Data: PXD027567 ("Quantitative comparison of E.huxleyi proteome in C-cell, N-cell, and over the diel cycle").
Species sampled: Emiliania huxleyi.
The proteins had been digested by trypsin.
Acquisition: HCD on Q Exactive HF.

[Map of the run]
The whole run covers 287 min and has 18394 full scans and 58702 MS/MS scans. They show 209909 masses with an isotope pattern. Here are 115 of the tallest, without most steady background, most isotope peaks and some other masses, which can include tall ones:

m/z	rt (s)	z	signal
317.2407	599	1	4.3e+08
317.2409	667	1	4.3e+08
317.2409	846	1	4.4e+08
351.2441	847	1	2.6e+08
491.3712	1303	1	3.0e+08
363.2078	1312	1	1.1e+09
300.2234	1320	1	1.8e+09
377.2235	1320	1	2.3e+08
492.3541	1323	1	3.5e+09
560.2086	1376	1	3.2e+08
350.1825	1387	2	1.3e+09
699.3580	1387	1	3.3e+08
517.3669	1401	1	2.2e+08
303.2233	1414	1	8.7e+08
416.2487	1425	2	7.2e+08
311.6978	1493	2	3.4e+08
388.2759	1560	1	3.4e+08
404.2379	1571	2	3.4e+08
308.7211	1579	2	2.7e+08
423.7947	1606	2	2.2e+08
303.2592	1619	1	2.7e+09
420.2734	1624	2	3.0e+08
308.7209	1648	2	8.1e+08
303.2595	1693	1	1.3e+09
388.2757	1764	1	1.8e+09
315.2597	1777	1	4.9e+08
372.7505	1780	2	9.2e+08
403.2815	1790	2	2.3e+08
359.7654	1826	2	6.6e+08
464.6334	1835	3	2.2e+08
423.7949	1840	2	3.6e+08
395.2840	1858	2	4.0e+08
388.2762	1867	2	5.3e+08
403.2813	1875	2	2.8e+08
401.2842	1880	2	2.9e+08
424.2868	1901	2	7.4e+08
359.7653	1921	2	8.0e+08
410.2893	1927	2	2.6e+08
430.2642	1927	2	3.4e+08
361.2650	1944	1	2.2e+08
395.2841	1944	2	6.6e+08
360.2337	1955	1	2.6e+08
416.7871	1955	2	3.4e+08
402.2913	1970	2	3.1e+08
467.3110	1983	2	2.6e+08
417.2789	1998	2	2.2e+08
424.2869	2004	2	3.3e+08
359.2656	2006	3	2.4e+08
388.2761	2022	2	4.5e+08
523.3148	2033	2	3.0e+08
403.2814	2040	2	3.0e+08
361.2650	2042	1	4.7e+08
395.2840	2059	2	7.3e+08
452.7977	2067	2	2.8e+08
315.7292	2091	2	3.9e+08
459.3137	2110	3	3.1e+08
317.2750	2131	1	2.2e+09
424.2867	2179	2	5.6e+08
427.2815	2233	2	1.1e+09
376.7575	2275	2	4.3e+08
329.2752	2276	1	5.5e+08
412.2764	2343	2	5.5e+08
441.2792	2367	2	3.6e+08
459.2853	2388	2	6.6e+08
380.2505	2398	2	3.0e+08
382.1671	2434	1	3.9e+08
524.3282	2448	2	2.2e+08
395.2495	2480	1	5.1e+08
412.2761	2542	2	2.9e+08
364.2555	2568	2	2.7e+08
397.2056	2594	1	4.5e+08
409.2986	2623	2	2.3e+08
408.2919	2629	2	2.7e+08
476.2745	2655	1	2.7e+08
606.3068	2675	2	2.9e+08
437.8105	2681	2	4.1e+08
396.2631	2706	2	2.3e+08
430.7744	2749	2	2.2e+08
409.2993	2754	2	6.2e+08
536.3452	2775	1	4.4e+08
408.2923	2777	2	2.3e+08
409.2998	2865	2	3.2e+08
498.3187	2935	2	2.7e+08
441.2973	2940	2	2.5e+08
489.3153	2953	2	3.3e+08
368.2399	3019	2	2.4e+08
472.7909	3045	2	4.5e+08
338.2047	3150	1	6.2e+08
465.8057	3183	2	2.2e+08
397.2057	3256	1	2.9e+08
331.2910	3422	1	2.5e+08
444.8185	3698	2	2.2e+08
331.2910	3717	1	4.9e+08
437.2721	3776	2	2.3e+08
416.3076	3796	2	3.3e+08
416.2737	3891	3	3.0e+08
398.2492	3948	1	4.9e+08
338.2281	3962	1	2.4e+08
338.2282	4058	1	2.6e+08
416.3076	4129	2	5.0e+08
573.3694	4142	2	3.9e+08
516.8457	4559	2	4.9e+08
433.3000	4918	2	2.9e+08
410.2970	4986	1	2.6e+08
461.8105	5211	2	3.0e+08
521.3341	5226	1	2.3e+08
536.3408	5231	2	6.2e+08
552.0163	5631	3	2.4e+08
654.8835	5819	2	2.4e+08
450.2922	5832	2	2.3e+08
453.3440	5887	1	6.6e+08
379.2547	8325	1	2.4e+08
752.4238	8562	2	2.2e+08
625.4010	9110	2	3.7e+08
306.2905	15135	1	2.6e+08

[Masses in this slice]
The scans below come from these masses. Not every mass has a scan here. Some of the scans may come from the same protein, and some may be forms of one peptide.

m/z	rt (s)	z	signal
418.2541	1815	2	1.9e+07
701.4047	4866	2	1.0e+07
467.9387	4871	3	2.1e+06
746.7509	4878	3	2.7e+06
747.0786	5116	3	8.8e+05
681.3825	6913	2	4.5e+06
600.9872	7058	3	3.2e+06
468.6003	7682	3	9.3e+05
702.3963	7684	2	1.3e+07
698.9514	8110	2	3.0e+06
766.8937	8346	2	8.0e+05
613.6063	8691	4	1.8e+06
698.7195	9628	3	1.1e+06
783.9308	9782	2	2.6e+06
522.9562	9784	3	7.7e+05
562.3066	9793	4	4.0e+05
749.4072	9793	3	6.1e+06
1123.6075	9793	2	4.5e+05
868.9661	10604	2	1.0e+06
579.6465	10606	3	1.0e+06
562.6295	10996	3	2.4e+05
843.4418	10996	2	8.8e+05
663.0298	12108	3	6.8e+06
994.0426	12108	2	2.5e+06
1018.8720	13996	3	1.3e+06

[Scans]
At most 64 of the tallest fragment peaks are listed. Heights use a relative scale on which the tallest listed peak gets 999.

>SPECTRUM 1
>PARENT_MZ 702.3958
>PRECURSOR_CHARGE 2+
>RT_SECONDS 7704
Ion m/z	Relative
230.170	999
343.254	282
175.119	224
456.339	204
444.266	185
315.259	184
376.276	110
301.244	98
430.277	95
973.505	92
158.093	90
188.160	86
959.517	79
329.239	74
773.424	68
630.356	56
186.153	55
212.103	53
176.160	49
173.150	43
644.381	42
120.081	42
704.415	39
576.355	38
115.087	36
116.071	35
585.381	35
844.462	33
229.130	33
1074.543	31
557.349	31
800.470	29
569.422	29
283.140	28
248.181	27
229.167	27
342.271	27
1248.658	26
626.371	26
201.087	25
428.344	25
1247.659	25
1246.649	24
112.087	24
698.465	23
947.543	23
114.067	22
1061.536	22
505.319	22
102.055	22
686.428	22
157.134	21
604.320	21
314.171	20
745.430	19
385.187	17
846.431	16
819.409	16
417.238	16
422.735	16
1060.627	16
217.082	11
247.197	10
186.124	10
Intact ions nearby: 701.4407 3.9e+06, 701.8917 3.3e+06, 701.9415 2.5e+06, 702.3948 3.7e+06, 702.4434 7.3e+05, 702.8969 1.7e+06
Proposed peptide: [+229.1629]-VDLSEAELAAR picked at isotope +1, 0.90
Peaks accounted for: 102.06 = imm(E) | 112.09 = imm(R-NH3) | 158.09 = y(1)-NH3 | 175.12 = y(1) | 229.13 = y(2)-NH3 | 230.17 = intact tag | 301.24 = a(1) | 314.17 = internal-AEL | 329.24 = b(1) | 430.28 = y(4) | 444.27 = b(2) | 557.35 = b(3) | 626.37 = b(4)-H2O | 630.36 = y(6) | 644.38 = b(4) | 745.43 = a(5) | 773.42 = b(5) | 844.46 = b(6) | 846.43 = y(8) | 959.52 = y(9) | 973.51 = b(7) | 1074.54 = y(10)
Probably co-isolated: [+229.1629]-LLETNPNAFR/2 at m/z 702.40, with 456.34 = b(2) | 585.38 = b(3) | 604.32 = y(5) | 686.43 = b(4) | 800.47 = b(5) | 819.41 = y(7) | 1061.54 = y(9)

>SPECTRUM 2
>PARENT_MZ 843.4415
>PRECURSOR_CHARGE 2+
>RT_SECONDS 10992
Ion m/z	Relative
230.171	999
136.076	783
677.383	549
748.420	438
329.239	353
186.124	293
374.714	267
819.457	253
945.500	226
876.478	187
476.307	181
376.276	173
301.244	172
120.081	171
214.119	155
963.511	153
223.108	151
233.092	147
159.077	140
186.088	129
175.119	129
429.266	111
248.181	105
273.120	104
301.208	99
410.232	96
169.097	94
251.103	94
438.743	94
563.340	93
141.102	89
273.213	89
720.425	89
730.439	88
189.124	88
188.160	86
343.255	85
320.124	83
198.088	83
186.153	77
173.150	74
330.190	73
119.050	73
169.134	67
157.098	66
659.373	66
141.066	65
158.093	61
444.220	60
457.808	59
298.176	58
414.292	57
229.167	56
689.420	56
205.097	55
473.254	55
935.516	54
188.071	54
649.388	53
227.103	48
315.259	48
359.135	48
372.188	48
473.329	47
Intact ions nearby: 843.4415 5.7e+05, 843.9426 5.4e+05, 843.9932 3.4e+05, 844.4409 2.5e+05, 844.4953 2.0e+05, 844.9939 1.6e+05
Proposed peptide: [+229.1629]-VFSNAAGSYSANVGL, 0.99
Peaks accounted for: 120.08 = imm(F) | 136.08 = imm(Y) | 141.07 = internal-SA-H2O | 157.10 = internal-VG | 158.09 = internal-NA-CO | 159.08 = internal-SA | 186.09 = internal-NA | 186.12 = internal-NV-CO | 189.12 = y(2) | 214.12 = internal-NV | 223.11 = internal-SY-CO | 230.17 = intact tag | 233.09 = internal-SY-H2O | 251.10 = internal-SY | 273.12 = internal-SNA | 301.24 = a(1) | 329.24 = b(1) | 372.19 = internal-SANV | 476.31 = b(2) | 563.34 = b(3) | 649.39 = a(4) | 659.37 = b(4)-H2O | 677.38 = b(4) | 720.43 = a(5) | 748.42 = b(5) | 819.46 = b(6) | 876.48 = b(7) | 935.52 = a(8) | 945.50 = b(8)-H2O | 963.51 = b(8)

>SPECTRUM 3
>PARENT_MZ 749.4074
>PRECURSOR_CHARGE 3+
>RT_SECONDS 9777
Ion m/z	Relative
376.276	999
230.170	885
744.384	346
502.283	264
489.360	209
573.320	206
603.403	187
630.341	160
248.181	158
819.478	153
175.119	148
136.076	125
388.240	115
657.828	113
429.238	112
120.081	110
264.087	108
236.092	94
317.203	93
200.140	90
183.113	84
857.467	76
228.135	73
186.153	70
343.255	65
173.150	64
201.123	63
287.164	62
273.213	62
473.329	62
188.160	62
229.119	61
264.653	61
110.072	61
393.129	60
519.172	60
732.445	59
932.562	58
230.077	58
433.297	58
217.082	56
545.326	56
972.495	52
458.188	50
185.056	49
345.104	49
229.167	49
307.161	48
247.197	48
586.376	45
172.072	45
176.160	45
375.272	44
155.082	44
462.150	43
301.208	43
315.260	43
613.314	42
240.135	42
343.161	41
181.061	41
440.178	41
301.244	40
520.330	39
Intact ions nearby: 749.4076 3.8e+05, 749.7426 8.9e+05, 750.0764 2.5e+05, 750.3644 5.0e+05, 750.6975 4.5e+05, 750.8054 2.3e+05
Proposed peptide: [+229.1629]-SANAGNLDDNLLSENIK[+229.1629], 0.99
Peaks accounted for: 172.07 = internal-GN | 183.11 = internal-LS-H2O | 200.14 = internal-NL-CO | 201.12 = internal-LS | 217.08 = internal-SE | 228.14 = internal-NL | 229.12 = internal-LD | 230.08 = internal-DN | 230.17 = intact tag | 317.20 = b(1) | 343.16 = internal-NLD | 345.10 = internal-DDN | 376.28 = y(1) | 388.24 = b(2) | 458.19 = internal-NLDD | 489.36 = y(2) | 502.28 = b(3) | 545.33 = a(4) | 573.32 = b(4) | 586.38 = y(3)-NH3 | 603.40 = y(3) | 613.31 = b(5)-NH3 | 630.34 = b(5) | 732.45 = y(4) | 744.38 = b(6) | 819.48 = y(5) | 857.47 = b(7) | 932.56 = y(6) | 972.50 = b(8)

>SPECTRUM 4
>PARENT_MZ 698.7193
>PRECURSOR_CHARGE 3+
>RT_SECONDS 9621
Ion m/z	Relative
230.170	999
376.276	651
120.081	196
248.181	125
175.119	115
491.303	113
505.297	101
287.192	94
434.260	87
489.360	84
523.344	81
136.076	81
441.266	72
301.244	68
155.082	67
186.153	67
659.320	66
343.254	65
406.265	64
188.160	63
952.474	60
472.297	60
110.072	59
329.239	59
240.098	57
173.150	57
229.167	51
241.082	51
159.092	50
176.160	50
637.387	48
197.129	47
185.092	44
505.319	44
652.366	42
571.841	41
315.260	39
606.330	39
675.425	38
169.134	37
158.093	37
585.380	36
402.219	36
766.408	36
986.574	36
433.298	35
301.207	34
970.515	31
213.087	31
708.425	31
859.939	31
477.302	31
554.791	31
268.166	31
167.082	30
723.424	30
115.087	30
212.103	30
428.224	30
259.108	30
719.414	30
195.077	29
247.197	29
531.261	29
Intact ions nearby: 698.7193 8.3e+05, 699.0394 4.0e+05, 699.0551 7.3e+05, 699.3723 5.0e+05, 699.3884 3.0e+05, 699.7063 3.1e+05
Proposed peptide: [+229.1629]-GFAFNADRPGILDDK[+229.1629], 0.99
Peaks accounted for: 120.08 = imm(F) | 230.17 = intact tag | 268.17 = internal-PGI | 287.19 = b(1) | 376.28 = y(1) | 406.27 = a(2) | 434.26 = b(2) | 477.30 = a(3) | 491.30 = y(2) | 505.30 = b(3) | 554.79 = b(8) 2+ | 571.84 = y(8) 2+ | 606.33 = y(3) | 652.37 = b(4) | 719.41 = y(4) | 766.41 = b(5) | 859.94 = b(14) 2+ | 952.47 = b(7) | 986.57 = y(7)

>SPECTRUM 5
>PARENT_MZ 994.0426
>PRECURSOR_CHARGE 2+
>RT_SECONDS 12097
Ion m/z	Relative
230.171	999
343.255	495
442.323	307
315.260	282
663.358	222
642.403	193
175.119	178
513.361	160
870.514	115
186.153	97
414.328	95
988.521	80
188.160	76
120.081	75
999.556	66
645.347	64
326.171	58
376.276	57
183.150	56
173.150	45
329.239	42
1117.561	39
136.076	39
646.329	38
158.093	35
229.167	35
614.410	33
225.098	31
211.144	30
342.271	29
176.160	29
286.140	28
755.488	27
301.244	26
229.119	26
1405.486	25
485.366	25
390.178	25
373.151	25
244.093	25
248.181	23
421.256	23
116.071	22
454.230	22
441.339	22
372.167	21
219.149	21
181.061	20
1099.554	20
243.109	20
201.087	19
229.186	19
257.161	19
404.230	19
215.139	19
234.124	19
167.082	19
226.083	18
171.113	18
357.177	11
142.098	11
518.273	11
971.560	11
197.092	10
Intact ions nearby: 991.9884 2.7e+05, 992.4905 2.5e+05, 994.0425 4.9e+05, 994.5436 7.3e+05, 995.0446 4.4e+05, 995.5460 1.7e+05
Proposed peptide: [+229.1629]-LVAELDEPLDQNFVR, 0.99
Peaks accounted for: 120.08 = imm(F) | 158.09 = y(1)-NH3 | 171.11 = internal-VA | 175.12 = y(1) | 183.15 = internal-PL-CO | 201.09 = internal-AE | 211.14 = internal-PL | 229.12 = internal-LD | 230.17 = intact tag | 243.11 = internal-QN | 244.09 = internal-DQ | 257.16 = y(2)-NH3 | 315.26 = a(1) | 326.17 = internal-PLD | 343.26 = b(1) | 357.18 = internal-LDQ | 390.18 = internal-QNF | 404.23 = y(3)-NH3 | 414.33 = a(2) | 421.26 = y(3) | 442.32 = b(2) | 454.23 = internal-PLDQ | 485.37 = a(3) | 513.36 = b(3) | 518.27 = y(4)-NH3 | 614.41 = a(4) | 642.40 = b(4) | 646.33 = y(5)-NH3 | 663.36 = y(5) | 755.49 = b(5) | 870.51 = b(6) | 971.56 = a(7) | 988.52 = y(8) | 999.56 = b(7) | 1099.55 = y(9)-H2O | 1117.56 = y(9)

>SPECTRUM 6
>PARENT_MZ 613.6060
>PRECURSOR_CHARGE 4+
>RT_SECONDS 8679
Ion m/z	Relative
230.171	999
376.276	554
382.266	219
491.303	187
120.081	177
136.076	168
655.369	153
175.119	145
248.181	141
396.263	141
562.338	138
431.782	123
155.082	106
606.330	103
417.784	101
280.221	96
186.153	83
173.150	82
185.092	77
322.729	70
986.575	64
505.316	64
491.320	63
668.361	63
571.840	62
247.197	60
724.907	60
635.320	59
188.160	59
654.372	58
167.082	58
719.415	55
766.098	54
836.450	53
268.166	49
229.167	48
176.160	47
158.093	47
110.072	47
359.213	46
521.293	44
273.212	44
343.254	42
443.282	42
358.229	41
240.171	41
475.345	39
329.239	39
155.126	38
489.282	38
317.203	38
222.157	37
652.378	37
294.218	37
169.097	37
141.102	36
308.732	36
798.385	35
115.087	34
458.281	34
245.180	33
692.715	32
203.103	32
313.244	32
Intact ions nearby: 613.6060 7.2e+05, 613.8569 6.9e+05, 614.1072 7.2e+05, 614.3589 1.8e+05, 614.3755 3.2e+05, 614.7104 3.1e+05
Compared with scan 4, the neutral mass is about 357.26 Da heavier. Recurring here: that scan's y(1), y(2), y(3), y(4), y(7) and y(8) 2+.
Proposed peptide: [+229.1629]-K[+229.1629]GFAFNADRPGILDDK[+229.1629], 0.99
Peaks accounted for: 120.08 = imm(F) | 230.17 = intact tag | 268.17 = internal-PGI | 294.22 = b(1) 2+ | 322.73 = b(2) 2+ | 376.28 = y(1) | 396.26 = b(3) 2+ | 431.78 = b(4) 2+ | 489.28 = b(9) 3+ | 491.30 = y(2) | 505.32 = b(5) 2+ | 562.34 = b(6) 2+ | 571.84 = y(8) 2+ | 606.33 = y(3) | 654.37 = b(14) 3+ | 655.37 = b(8) 2+ | 692.72 = b(15) 3+ | 719.42 = y(4) | 724.91 = b(9)-NH3 2+ | 986.58 = y(7)

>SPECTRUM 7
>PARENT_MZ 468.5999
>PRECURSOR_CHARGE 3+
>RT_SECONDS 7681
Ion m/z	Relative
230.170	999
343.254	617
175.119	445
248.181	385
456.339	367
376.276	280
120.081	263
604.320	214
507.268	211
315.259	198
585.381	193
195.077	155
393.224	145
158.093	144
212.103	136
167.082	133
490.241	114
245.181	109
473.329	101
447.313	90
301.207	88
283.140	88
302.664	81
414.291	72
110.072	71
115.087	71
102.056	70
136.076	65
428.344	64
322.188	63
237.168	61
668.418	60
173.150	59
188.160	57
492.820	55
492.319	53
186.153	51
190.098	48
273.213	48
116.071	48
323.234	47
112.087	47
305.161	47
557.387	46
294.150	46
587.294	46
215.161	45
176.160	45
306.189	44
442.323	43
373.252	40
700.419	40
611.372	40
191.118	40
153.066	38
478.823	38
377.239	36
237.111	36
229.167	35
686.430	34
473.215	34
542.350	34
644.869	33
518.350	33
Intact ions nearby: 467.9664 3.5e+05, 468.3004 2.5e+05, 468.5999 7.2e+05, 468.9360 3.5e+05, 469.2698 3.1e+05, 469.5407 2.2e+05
Proposed peptide: [+229.1629]-LLETNPNAFR, 0.99
Peaks accounted for: 102.06 = imm(E) | 112.09 = imm(R-NH3) | 120.08 = imm(F) | 158.09 = y(1)-NH3 | 175.12 = y(1) | 212.10 = internal-NP | 230.17 = intact tag | 283.14 = internal-PNA | 294.15 = y(5)-NH3 2+ | 302.66 = y(5) 2+ | 305.16 = y(2)-NH3 | 315.26 = a(1) | 322.19 = y(2) | 343.25 = b(1) | 393.22 = y(3) | 428.34 = a(2) | 456.34 = b(2) | 490.24 = y(4)-NH3 | 507.27 = y(4) | 557.39 = a(3) | 585.38 = b(3) | 587.29 = y(5)-NH3 | 604.32 = y(5) | 668.42 = b(4)-H2O | 686.43 = b(4)

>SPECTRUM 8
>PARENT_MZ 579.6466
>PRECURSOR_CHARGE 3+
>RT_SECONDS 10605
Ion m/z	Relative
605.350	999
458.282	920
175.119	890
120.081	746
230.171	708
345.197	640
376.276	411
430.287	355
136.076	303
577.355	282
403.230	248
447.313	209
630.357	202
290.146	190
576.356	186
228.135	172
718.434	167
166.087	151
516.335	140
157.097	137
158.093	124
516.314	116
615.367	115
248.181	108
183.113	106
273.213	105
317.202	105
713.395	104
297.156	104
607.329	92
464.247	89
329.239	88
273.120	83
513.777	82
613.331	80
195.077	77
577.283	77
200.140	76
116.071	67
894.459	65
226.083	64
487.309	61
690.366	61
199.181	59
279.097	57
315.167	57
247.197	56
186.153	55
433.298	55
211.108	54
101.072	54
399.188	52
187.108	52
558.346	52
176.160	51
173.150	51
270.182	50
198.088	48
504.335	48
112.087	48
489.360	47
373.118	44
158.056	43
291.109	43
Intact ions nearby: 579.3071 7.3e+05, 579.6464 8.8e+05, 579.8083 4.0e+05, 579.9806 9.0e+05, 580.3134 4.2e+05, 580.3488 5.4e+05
Proposed peptide: [+229.1629]-DLFINQM[+15.9949]NLLDR, 0.99
Peaks accounted for: 101.07 = imm(Q) | 112.09 = imm(R-NH3) | 120.08 = imm(F) | 158.09 = y(1)-NH3 | 175.12 = y(1) | 200.14 = internal-IN-CO | 228.14 = internal-IN | 230.17 = intact tag | 273.12 = y(2)-NH3 | 290.15 = y(2) | 317.20 = a(1) | 345.20 = b(1) | 403.23 = y(3) | 430.29 = a(2) | 458.28 = b(2) | 516.31 = y(4) | 577.36 = a(3) | 605.35 = b(3) | 613.33 = y(5)-NH3 | 630.36 = y(5) | 713.40 = y(6)-CH4SO | 718.43 = b(4)

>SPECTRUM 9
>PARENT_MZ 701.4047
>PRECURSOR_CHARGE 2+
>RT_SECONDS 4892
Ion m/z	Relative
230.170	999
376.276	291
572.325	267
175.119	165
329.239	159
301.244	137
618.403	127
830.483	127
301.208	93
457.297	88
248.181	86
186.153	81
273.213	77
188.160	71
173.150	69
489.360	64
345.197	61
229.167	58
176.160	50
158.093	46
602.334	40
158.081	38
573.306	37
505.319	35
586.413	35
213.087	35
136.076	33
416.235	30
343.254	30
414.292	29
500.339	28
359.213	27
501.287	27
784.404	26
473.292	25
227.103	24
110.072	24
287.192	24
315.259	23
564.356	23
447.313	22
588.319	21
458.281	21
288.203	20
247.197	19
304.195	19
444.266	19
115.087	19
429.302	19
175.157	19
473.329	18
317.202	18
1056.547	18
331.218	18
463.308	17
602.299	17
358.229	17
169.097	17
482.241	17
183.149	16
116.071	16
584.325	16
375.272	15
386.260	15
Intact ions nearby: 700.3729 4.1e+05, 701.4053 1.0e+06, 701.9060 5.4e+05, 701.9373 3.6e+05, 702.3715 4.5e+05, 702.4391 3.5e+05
Proposed peptide: [+229.1629]-VQDPDLEK[+229.1629], 0.98
Peaks accounted for: 230.17 = intact tag | 301.24 = a(1) | 329.24 = b(1) | 376.28 = y(1) | 429.30 = a(2) | 457.30 = b(2) | 505.32 = y(2) | 572.33 = b(3) | 618.40 = y(3) | 784.40 = b(5) | 830.48 = y(5) | 1056.55 = y(7)-NH3

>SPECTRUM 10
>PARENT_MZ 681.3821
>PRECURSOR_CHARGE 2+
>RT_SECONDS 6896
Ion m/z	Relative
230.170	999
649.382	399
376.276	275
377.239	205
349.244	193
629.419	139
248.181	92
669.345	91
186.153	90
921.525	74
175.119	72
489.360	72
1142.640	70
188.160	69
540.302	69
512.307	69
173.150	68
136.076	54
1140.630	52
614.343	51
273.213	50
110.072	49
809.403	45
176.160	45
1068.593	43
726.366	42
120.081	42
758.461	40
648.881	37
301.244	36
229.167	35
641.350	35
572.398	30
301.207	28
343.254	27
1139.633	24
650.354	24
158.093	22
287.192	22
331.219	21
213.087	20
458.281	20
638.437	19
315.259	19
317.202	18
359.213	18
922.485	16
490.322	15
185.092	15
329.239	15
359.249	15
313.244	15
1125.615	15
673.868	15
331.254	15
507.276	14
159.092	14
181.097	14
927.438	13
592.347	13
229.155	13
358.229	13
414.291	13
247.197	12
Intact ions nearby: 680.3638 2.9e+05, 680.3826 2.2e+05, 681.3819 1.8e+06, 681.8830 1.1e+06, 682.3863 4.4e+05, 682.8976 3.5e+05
Proposed peptide: [+229.1629]-FYEGM[+15.9949]LK[+229.1629], 0.99
Peaks accounted for: 120.08 = imm(F) | 136.08 = imm(Y) | 230.17 = intact tag | 349.24 = a(1) | 359.25 = y(1)-NH3 | 376.28 = y(1) | 377.24 = b(1) | 489.36 = y(2) | 512.31 = a(2) | 540.30 = b(2) | 572.40 = y(3)-CH4SO | 629.42 = y(4)-CH4SO | 641.35 = a(3) | 649.38 = prec-CH4SO 2+ | 669.35 = b(3) | 726.37 = b(4) | 758.46 = y(5)-CH4SO | 809.40 = b(5)-CH4SO | 921.53 = y(6)-CH4SO | 922.49 = b(6)-CH4SO

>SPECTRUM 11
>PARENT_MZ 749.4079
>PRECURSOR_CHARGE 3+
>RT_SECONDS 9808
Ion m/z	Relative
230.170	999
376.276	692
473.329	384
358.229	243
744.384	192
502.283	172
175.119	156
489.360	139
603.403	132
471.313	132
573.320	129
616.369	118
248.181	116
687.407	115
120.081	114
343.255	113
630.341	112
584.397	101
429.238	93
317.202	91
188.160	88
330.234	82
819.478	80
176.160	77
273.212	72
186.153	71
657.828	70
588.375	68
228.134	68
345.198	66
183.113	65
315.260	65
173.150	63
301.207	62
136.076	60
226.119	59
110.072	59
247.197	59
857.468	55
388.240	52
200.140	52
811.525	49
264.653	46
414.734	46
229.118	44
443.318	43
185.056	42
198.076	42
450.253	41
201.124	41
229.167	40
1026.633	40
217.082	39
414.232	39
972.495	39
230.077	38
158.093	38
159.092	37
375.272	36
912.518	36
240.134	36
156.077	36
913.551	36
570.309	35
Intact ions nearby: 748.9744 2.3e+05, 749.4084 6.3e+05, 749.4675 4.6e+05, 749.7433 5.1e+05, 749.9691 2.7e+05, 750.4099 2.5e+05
The same precursor as scan 3. Shared peaks include scan 3's b(5), b(6), b(7), b(8), y(1), y(2), y(3) and y(5).
Proposed peptide: [+229.1629]-SANAGNLDDNLLSENIK[+229.1629], 0.99
Peaks accounted for: 230.17 = intact tag | 317.20 = b(1) | 376.28 = y(1) | 388.24 = b(2) | 489.36 = y(2) | 502.28 = b(3) | 573.32 = b(4) | 603.40 = y(3) | 630.34 = b(5) | 744.38 = b(6) | 819.48 = y(5) | 857.47 = b(7) | 972.50 = b(8)

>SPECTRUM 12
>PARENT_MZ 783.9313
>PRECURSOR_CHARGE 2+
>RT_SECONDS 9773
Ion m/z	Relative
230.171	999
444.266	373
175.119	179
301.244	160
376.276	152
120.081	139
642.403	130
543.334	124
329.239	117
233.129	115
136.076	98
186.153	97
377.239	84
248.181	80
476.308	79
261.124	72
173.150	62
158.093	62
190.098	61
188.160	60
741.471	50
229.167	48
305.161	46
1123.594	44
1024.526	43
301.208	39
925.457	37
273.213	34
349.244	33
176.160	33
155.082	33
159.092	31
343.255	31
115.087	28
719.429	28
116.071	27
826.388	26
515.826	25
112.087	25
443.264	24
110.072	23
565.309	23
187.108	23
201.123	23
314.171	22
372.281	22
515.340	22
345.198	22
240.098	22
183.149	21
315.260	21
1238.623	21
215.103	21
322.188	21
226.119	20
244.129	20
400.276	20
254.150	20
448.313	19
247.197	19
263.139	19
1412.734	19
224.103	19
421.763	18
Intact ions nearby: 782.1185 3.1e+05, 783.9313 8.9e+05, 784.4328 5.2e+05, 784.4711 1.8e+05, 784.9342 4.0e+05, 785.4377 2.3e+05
Proposed peptide: [+229.1629]-VDVVVTC[+57.0215]SGVFR, 0.99
Peaks accounted for: 112.09 = imm(R-NH3) | 120.08 = imm(F) | 158.09 = y(1)-NH3 | 175.12 = y(1) | 226.12 = internal-SGV-H2O | 230.17 = intact tag | 244.13 = internal-SGV | 301.24 = a(1) | 305.16 = y(2)-NH3 | 314.17 = internal-DVV | 322.19 = y(2) | 329.24 = b(1) | 444.27 = b(2) | 515.34 = a(3) | 543.33 = b(3) | 565.31 = y(5) | 642.40 = b(4) | 741.47 = b(5) | 826.39 = y(7) | 925.46 = y(8) | 1024.53 = y(9) | 1123.59 = y(10) | 1238.62 = y(11)

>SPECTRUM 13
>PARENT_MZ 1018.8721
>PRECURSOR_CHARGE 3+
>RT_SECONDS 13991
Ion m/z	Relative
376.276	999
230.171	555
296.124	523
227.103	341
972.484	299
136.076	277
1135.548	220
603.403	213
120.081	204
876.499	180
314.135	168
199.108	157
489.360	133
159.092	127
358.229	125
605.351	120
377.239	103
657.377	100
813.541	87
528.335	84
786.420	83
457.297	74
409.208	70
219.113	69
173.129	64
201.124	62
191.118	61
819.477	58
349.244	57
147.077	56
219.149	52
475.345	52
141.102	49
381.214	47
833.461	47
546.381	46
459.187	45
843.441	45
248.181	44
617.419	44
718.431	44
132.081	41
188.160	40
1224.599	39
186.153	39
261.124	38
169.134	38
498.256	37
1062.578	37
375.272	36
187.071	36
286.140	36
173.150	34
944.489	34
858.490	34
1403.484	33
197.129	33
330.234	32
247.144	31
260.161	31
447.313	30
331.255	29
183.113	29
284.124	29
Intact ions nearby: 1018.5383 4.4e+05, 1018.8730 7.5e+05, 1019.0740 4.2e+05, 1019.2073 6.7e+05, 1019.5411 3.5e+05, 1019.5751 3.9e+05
Proposed peptide: [+229.1629]-QVAEEGEYPESIAFVLWGTDNIK[+229.1629] picked at isotope +1, 0.99
Peaks accounted for: 120.08 = imm(F) | 136.08 = imm(Y) | 159.09 = imm(W) | 173.13 = internal-SI-CO | 183.11 = internal-SI-H2O | 187.07 = internal-EG | 191.12 = internal-AF-CO | 199.11 = internal-PE-CO | 201.12 = internal-SI | 219.11 = internal-AF | 219.15 = internal-FV-CO | 227.10 = internal-PE | 230.17 = intact tag | 247.14 = internal-FV | 261.12 = internal-YP | 296.12 = internal-PES-H2O | 314.14 = internal-PES | 330.23 = a(1) | 358.23 = b(1) | 376.28 = y(1) | 457.30 = b(2) | 489.36 = y(2) | 498.26 = internal-PESIA | 528.34 = b(3) | 603.40 = y(3) | 657.38 = b(4) | 718.43 = y(4) | 786.42 = b(5) | 819.48 = y(5) | 843.44 = b(6) | 858.49 = y(6)-H2O | 876.50 = y(6) | 944.49 = a(7) | 972.48 = b(7) | 1062.58 = y(7) | 1135.55 = b(8)

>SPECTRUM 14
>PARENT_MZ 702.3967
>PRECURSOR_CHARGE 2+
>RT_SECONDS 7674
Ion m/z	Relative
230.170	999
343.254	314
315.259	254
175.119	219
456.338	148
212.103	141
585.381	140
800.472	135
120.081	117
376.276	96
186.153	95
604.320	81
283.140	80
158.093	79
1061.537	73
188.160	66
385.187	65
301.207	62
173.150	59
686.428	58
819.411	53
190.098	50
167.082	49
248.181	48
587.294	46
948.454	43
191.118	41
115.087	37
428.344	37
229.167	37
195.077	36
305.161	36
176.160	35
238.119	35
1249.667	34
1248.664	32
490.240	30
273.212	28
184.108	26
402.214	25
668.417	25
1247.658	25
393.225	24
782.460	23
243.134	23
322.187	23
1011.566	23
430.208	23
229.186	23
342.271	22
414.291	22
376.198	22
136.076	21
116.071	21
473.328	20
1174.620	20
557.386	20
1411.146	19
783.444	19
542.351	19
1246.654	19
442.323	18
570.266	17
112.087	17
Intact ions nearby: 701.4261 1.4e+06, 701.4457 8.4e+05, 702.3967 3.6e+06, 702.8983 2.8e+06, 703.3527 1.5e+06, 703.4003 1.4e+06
Same neutral mass as scan 7, at another charge and at about the same time. Shared peaks include scan 7's b(1), b(2), b(3), b(4), y(1), y(2), y(3) and y(5).
Proposed peptide: [+229.1629]-LLETNPNAFR, 0.99
Peaks accounted for: 112.09 = imm(R-NH3) | 120.08 = imm(F) | 158.09 = y(1)-NH3 | 175.12 = y(1) | 184.11 = internal-NP-CO | 212.10 = internal-NP | 230.17 = intact tag | 243.13 = internal-LE | 283.14 = internal-PNA | 305.16 = y(2)-NH3 | 315.26 = a(1) | 322.19 = y(2) | 343.25 = b(1) | 376.20 = y(3)-NH3 | 393.23 = y(3) | 428.34 = a(2) | 430.21 = internal-PNAF | 456.34 = b(2) | 490.24 = y(4)-NH3 | 557.39 = a(3) | 585.38 = b(3) | 587.29 = y(5)-NH3 | 604.32 = y(5) | 668.42 = b(4)-H2O | 686.43 = b(4) | 782.46 = b(5)-H2O | 783.44 = b(5)-NH3 | 800.47 = b(5) | 819.41 = y(7) | 948.45 = y(8) | 1011.57 = b(7) | 1061.54 = y(9)

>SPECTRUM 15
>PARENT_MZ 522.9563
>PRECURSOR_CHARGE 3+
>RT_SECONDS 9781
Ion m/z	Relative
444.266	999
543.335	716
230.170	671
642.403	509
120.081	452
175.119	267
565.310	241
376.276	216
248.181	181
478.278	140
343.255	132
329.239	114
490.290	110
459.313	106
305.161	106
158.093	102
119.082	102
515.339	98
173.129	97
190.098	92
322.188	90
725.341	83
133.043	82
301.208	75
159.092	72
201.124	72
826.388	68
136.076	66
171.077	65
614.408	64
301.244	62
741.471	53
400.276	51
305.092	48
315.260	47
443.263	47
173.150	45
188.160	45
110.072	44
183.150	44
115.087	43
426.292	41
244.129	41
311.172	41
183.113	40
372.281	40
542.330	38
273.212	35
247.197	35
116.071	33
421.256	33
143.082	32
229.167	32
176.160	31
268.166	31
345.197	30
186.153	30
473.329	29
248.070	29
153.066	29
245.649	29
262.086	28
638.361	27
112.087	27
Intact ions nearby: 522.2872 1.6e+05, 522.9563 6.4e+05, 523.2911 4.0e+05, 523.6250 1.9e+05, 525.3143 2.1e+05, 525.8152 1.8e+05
The same neutral mass as scan 12, at another charge and at about the same time. Recurring here: that scan's b(2), b(3), b(4), b(5), y(1), y(2), y(5) and y(7).
Proposed peptide: [+229.1629]-VDVVVTC[+57.0215]SGVFR, 0.99
Peaks accounted for: 112.09 = imm(R-NH3) | 120.08 = imm(F) | 133.04 = imm(C(cam)) | 158.09 = y(1)-NH3 | 173.13 = internal-VT-CO | 175.12 = y(1) | 183.11 = internal-VT-H2O | 201.12 = internal-VT | 230.17 = intact tag | 244.13 = internal-SGV | 248.07 = internal-C[+57.0215]S | 262.09 = internal-TC[+57.0215] | 301.24 = a(1) | 305.09 = internal-C[+57.0215]SG | 305.16 = y(2)-NH3 | 322.19 = y(2) | 329.24 = b(1) | 421.26 = y(3) | 444.27 = b(2) | 478.28 = y(4) | 515.34 = a(3) | 543.34 = b(3) | 565.31 = y(5) | 614.41 = a(4) | 642.40 = b(4) | 725.34 = y(6) | 741.47 = b(5) | 826.39 = y(7)

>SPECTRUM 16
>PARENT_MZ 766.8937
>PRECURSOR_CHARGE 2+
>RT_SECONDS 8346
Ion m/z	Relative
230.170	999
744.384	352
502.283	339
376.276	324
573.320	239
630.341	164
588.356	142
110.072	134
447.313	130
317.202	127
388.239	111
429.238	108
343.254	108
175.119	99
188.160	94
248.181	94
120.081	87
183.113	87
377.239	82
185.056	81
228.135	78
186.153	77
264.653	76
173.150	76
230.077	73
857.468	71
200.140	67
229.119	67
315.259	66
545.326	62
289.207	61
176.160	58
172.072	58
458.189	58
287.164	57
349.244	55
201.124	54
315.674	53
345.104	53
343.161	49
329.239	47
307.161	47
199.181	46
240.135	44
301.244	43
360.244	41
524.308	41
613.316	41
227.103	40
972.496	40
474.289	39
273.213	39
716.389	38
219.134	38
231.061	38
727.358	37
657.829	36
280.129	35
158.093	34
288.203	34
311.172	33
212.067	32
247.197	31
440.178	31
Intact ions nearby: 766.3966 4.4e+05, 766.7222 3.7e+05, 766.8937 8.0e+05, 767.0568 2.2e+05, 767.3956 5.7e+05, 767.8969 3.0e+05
Relative to scan 3, the neutral mass is about 713.43 Da lighter. The peaks in common include scan 3's b(1), b(2), b(3), b(4), b(5), b(6), b(7) and b(8). Shifted by that mass: scan 3's y(6) to 219.13 (y(2) here).
Proposed peptide: [+229.1629]-SANAGNLDDNLLS, 0.99
Peaks accounted for: 201.12 = y(2)-H2O | 219.13 = y(2) | 230.17 = intact tag | 289.21 = a(1) | 317.20 = b(1) | 343.16 = internal-NLD | 345.10 = internal-DDN | 360.24 = a(2) | 388.24 = b(2) | 429.24 = y(4)-NH3 | 458.19 = internal-NLDD | 474.29 = a(3) | 502.28 = b(3) | 545.33 = a(4) | 573.32 = b(4) | 613.32 = b(5)-NH3 | 630.34 = b(5) | 716.39 = a(6) | 727.36 = b(6)-NH3 | 744.38 = b(6) | 857.47 = b(7) | 972.50 = b(8)

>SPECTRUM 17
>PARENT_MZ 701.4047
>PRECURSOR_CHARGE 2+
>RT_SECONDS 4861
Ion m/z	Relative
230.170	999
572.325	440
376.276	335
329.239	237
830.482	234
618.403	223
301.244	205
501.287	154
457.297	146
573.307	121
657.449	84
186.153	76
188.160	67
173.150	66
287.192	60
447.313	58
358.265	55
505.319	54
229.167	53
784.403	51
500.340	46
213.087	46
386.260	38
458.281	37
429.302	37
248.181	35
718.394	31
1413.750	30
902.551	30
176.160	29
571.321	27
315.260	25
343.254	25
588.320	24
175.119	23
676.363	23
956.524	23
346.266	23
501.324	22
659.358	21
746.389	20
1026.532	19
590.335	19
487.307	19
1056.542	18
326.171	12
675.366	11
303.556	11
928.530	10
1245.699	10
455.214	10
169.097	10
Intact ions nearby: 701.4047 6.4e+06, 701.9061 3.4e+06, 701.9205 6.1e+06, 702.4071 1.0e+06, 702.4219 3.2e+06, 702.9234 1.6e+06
Same precursor as scan 9. Shared peaks include scan 9's b(1), b(2), b(3), b(5), y(1), y(2), y(3) and y(5).
Proposed peptide: [+229.1629]-VQDPDLEK[+229.1629], 0.99
Peaks accounted for: 213.09 = internal-DP | 230.17 = intact tag | 301.24 = a(1) | 326.17 = internal-PDL | 329.24 = b(1) | 358.27 = y(1)-H2O | 376.28 = y(1) | 429.30 = a(2) | 455.21 = internal-PDLE | 457.30 = b(2) | 487.31 = y(2)-H2O | 505.32 = y(2) | 572.33 = b(3) | 618.40 = y(3) | 784.40 = b(5) | 830.48 = y(5) | 1026.53 = b(7) | 1056.54 = y(7)-NH3
Probably co-isolated: [+229.1629]-GVDTGSPLAK[+229.1629]/2 at m/z 701.92, with 386.26 = b(2) | 447.31 = y(2) | 501.29 = b(3) | 657.45 = y(4) | 659.36 = b(5) | 746.39 = b(6) | 902.55 = y(7) | 956.52 = b(8)

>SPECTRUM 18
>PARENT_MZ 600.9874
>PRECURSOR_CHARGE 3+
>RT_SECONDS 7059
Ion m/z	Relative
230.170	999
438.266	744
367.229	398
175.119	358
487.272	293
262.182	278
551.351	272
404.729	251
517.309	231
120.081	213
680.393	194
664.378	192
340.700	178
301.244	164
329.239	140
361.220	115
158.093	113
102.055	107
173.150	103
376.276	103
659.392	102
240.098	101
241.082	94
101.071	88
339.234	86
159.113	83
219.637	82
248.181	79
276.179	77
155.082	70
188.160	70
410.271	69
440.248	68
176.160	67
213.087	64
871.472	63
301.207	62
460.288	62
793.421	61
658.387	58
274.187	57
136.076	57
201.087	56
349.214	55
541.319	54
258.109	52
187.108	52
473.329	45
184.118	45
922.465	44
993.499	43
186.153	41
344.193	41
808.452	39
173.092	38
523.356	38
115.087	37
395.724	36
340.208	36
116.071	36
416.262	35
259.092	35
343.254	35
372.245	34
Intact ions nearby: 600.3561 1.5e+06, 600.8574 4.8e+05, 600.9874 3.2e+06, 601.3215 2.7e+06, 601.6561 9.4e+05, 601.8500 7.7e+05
Proposed peptide: [+229.1629]-HALEQAEEFGVSVR, 0.99
Peaks accounted for: 101.07 = imm(Q) | 102.06 = imm(E) | 120.08 = imm(F) | 158.09 = y(1)-NH3 | 159.11 = internal-VS-CO | 173.09 = internal-AE-CO | 175.12 = y(1) | 184.12 = b(1) 2+ | 187.11 = internal-VS | 201.09 = internal-AE | 219.64 = b(2) 2+ | 230.17 = intact tag | 240.10 = internal-EQ-H2O | 241.08 = internal-EE-H2O | 258.11 = internal-EQ | 259.09 = internal-EE | 274.19 = y(2) | 276.18 = b(3) 2+ | 339.23 = a(1) | 340.70 = b(4) 2+ | 344.19 = y(3)-NH3 | 361.22 = y(3) | 367.23 = b(1) | 395.72 = b(5)-H2O 2+ | 404.73 = b(5) 2+ | 410.27 = a(2) | 438.27 = b(2) | 440.25 = b(6) 2+ | 460.29 = y(4) | 517.31 = y(5) | 523.36 = a(3) | 551.35 = b(3) | 664.38 = y(6) | 680.39 = b(4) | 793.42 = y(7) | 808.45 = b(5) | 922.47 = y(8) | 993.50 = y(9)

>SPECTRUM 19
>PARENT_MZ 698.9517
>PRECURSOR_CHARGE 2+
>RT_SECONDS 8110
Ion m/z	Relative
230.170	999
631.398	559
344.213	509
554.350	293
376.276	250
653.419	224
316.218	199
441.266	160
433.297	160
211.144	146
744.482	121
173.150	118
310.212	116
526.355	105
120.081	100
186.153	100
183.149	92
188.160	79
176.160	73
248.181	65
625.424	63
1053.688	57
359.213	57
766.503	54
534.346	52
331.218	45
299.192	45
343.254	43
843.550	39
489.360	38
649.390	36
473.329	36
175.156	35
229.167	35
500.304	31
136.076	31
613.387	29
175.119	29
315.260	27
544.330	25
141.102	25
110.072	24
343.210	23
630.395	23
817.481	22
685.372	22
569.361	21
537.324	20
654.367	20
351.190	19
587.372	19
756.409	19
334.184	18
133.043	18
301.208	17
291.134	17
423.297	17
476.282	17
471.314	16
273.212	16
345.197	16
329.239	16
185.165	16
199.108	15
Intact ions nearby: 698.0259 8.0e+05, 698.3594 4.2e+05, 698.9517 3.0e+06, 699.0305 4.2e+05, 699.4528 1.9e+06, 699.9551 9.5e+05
Proposed peptide: [+229.1629]-NPLVLPTGK[+229.1629], 0.99
Peaks accounted for: 183.15 = internal-PL-CO | 199.11 = internal-PT | 211.14 = internal-PL | 230.17 = intact tag | 310.21 = internal-PLV | 316.22 = a(1) | 344.21 = b(1) | 376.28 = y(1) | 423.30 = internal-PLVL | 433.30 = y(2) | 441.27 = b(2) | 526.36 = a(3) | 534.35 = y(3) | 537.32 = b(3)-NH3 | 554.35 = b(3) | 613.39 = y(4)-H2O | 625.42 = a(4) | 631.40 = y(4) | 653.42 = b(4) | 744.48 = y(5) | 766.50 = b(5) | 843.55 = y(6) | 1053.69 = y(8)

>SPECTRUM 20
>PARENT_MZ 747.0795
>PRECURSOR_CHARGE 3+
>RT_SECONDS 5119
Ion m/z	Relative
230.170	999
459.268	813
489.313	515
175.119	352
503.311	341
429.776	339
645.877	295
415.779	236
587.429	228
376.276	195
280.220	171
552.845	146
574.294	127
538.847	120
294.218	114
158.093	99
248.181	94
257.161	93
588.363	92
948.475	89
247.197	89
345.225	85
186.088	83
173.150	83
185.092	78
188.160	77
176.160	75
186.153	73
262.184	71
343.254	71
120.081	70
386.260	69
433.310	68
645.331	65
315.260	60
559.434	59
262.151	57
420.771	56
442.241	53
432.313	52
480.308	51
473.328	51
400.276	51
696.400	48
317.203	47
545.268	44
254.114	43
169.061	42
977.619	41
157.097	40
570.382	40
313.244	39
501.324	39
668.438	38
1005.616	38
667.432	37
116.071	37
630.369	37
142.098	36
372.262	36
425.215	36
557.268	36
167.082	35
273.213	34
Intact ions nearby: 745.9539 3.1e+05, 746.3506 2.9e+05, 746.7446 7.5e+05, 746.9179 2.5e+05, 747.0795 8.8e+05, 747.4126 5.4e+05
Proposed peptide: [+229.1629]-K[+229.1629]PSSFVADTTTAN[+0.9840]GQVR picked at isotope +1, 0.90
Peaks accounted for: 120.08 = imm(F) | 157.10 = internal-PS-CO | 158.09 = y(1)-NH3 | 167.08 = internal-PS-H2O | 175.12 = y(1) | 185.09 = internal-PS | 186.09 = internal-GQ | 230.17 = intact tag | 257.16 = y(2)-NH3 | 294.22 = b(1) 2+ | 386.26 = b(3) 2+ | 420.77 = b(4)-H2O 2+ | 429.78 = b(4) 2+ | 442.24 = y(4)-NH3 | 459.27 = y(4) | 503.31 = b(5) 2+ | 552.85 = b(6) 2+ | 557.27 = y(5)-NH3 | 559.43 = a(1) | 574.29 = y(5) | 587.43 = b(1) | 588.36 = b(7) 2+ | 645.33 = y(6) | 645.88 = b(8) 2+ | 696.40 = b(9) 2+ | 948.48 = y(9) | 977.62 = a(5) | 1005.62 = b(5)

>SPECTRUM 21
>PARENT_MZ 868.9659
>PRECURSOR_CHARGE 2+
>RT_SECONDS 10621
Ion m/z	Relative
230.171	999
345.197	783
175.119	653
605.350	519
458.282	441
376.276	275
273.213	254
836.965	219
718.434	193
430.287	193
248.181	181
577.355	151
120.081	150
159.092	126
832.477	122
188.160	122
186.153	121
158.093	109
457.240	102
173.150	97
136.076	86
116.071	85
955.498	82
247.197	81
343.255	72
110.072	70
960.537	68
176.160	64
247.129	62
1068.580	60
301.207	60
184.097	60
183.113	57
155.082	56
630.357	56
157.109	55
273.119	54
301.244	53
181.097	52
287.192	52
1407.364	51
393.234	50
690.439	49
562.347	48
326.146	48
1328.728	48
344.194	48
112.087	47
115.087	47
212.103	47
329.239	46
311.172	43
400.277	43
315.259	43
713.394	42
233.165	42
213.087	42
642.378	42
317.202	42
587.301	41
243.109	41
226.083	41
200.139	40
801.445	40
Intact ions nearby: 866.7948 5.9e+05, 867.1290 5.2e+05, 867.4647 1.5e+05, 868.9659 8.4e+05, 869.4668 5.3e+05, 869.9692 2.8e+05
Same neutral mass as scan 8, in a different charge state and at about the same time. The peaks in common include that scan's b(1), b(2), b(3), b(4), y(1) and y(5).
Proposed peptide: [+229.1629]-DLFINQM[+15.9949]NLLDR, 0.99
Peaks accounted for: 112.09 = imm(R-NH3) | 120.08 = imm(F) | 157.11 = y(1)-H2O | 158.09 = y(1)-NH3 | 175.12 = y(1) | 230.17 = intact tag | 243.11 = internal-NQ | 273.12 = y(2)-NH3 | 317.20 = a(1) | 345.20 = b(1) | 430.29 = a(2) | 458.28 = b(2) | 577.36 = a(3) | 605.35 = b(3) | 630.36 = y(5) | 690.44 = a(4) | 713.39 = y(6)-CH4SO | 718.43 = b(4) | 832.48 = b(5) | 836.97 = prec-CH4SO 2+ | 955.50 = y(8)-CH4SO | 960.54 = b(6) | 1068.58 = y(9)-CH4SO | 1328.73 = y(11)-CH4SO

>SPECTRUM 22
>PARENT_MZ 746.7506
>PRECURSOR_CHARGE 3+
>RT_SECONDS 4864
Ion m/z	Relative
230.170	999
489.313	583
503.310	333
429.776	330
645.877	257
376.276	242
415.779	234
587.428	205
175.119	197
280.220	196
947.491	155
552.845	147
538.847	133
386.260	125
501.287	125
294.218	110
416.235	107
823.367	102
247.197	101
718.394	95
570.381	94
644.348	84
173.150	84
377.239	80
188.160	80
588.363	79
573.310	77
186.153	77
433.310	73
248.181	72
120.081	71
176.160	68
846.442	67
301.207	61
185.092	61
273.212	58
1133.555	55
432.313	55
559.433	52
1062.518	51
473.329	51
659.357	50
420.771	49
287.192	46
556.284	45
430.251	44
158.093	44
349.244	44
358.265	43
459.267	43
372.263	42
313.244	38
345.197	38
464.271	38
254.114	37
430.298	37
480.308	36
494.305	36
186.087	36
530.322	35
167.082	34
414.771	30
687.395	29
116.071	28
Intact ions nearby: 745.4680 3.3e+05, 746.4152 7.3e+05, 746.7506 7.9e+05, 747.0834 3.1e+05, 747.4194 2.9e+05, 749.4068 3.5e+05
Proposed peptide: [+229.1629]-K[+229.1629]PSSFVADTTTANGQVR picked at isotope +1, 0.99
Peaks accounted for: 120.08 = imm(F) | 158.09 = y(1)-NH3 | 175.12 = y(1) | 230.17 = intact tag | 294.22 = b(1) 2+ | 386.26 = b(3) 2+ | 420.77 = b(4)-H2O 2+ | 429.78 = b(4) 2+ | 459.27 = y(4) | 494.31 = b(5)-H2O 2+ | 503.31 = b(5) 2+ | 552.85 = b(6) 2+ | 556.28 = y(5)-NH3 | 559.43 = a(1) | 573.31 = y(5) | 587.43 = b(1) | 588.36 = b(7) 2+ | 644.35 = y(6) | 645.88 = b(8) 2+ | 687.40 = b(9)-H2O 2+ | 846.44 = y(8) | 947.49 = y(9) | 1062.52 = y(10) | 1133.56 = y(11)

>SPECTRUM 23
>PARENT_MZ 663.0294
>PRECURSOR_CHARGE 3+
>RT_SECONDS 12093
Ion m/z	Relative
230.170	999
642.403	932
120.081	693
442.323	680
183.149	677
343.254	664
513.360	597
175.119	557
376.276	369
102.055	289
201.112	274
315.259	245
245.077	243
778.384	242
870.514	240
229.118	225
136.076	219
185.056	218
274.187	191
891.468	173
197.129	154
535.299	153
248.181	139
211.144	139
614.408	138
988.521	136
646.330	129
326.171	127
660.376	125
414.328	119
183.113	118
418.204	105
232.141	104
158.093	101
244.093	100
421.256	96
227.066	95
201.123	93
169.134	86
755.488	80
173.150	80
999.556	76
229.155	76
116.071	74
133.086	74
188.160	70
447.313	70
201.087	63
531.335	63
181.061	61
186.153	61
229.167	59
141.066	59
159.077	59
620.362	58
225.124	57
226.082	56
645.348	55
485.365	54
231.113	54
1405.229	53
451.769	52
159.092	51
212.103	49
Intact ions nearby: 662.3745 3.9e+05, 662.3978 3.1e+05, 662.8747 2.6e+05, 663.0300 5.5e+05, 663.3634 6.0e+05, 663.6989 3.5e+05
Same neutral mass as scan 5, at another charge and at about the same time. Recurring here: that scan's b(3), b(4), b(5), b(6), b(7), y(1), y(3) and y(8).
Proposed peptide: [+229.1629]-LVAELDEPLDQNFVR, 0.99
Peaks accounted for: 102.06 = imm(E) | 120.08 = imm(F) | 158.09 = y(1)-NH3 | 175.12 = y(1) | 183.15 = internal-PL-CO | 201.09 = internal-AE | 201.12 = internal-LD-CO | 211.14 = internal-PL | 227.07 = internal-DE-H2O | 229.12 = internal-LD | 230.17 = intact tag | 244.09 = internal-DQ | 245.08 = internal-DE | 274.19 = y(2) | 315.26 = a(1) | 326.17 = internal-PLD | 343.25 = b(1) | 414.33 = a(2) | 421.26 = y(3) | 442.32 = b(2) | 485.37 = a(3) | 513.36 = b(3) | 535.30 = y(4) | 614.41 = a(4) | 642.40 = b(4) | 646.33 = y(5)-NH3 | 755.49 = b(5) | 778.38 = y(6) | 870.51 = b(6) | 891.47 = y(7) | 988.52 = y(8) | 999.56 = b(7)

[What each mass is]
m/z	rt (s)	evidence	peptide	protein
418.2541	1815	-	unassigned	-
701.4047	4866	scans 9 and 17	[+229.1629]-VQDPDLEK[+229.1629]	magnesium chelatase (R1F8J6)
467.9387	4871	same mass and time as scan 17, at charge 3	[+229.1629]-VQDPDLEK[+229.1629]	magnesium chelatase (R1F8J6)
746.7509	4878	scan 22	[+229.1629]-K[+229.1629]PSSFVADTTTANGQVR picked at isotope +1	magnesium chelatase (R1F8J6)
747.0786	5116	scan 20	[+229.1629]-K[+229.1629]PSSFVADTTTAN[+0.9840]GQVR picked at isotope +1	magnesium chelatase (R1F8J6)
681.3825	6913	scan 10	[+229.1629]-FYEGM[+15.9949]LK[+229.1629]	magnesium chelatase (R1F8J6)
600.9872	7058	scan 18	[+229.1629]-HALEQAEEFGVSVR	magnesium chelatase (R1F8J6)
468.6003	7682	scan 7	[+229.1629]-LLETNPNAFR	magnesium chelatase (R1F8J6)
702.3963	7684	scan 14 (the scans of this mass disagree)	[+229.1629]-LLETNPNAFR	magnesium chelatase (R1F8J6)
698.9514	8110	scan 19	[+229.1629]-NPLVLPTGK[+229.1629]	magnesium chelatase (R1F8J6)
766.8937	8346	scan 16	[+229.1629]-SANAGNLDDNLLS	magnesium chelatase (R1F8J6)
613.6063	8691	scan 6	[+229.1629]-K[+229.1629]GFAFNADRPGILDDK[+229.1629]	magnesium chelatase (R1F8J6)
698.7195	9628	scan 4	[+229.1629]-GFAFNADRPGILDDK[+229.1629]	magnesium chelatase (R1F8J6)
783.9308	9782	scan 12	[+229.1629]-VDVVVTC[+57.0215]SGVFR	magnesium chelatase (R1F8J6)
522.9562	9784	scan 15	[+229.1629]-VDVVVTC[+57.0215]SGVFR	magnesium chelatase (R1F8J6)
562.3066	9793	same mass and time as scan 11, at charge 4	[+229.1629]-SANAGNLDDNLLSENIK[+229.1629]	magnesium chelatase (R1F8J6)
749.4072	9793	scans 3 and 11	[+229.1629]-SANAGNLDDNLLSENIK[+229.1629]	magnesium chelatase (R1F8J6)
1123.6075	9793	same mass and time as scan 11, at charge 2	[+229.1629]-SANAGNLDDNLLSENIK[+229.1629]	magnesium chelatase (R1F8J6)
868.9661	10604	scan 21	[+229.1629]-DLFINQM[+15.9949]NLLDR	magnesium chelatase (R1F8J6)
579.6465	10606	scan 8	[+229.1629]-DLFINQM[+15.9949]NLLDR	magnesium chelatase (R1F8J6)
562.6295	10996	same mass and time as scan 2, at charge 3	[+229.1629]-VFSNAAGSYSANVGL	magnesium chelatase (R1F8J6)
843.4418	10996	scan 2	[+229.1629]-VFSNAAGSYSANVGL	magnesium chelatase (R1F8J6)
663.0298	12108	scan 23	[+229.1629]-LVAELDEPLDQNFVR	magnesium chelatase (R1F8J6)
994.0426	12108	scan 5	[+229.1629]-LVAELDEPLDQNFVR	magnesium chelatase (R1F8J6)
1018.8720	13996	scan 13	[+229.1629]-QVAEEGEYPESIAFVLWGTDNIK[+229.1629] picked at isotope +1	magnesium chelatase (R1F8J6)

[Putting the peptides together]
- Scans 2, 3, 4, 5, 6, 7, 8, 9, 10, 11, 12, 13, 14, 15, 16, 17, 18, 19, 20, 21, 22 and 23: 15 peptides of magnesium chelatase (EMIHUDRAFT_309350, R1F8J6). These scans cover residues 811-827, 880-887, 928-936, 966-988, 1029-1052, 1056-1070, 1072-1085, 1091-1105, 1126-1141, 1190-1206, 1225-1231 and 1279-1288 of its 1327 residues.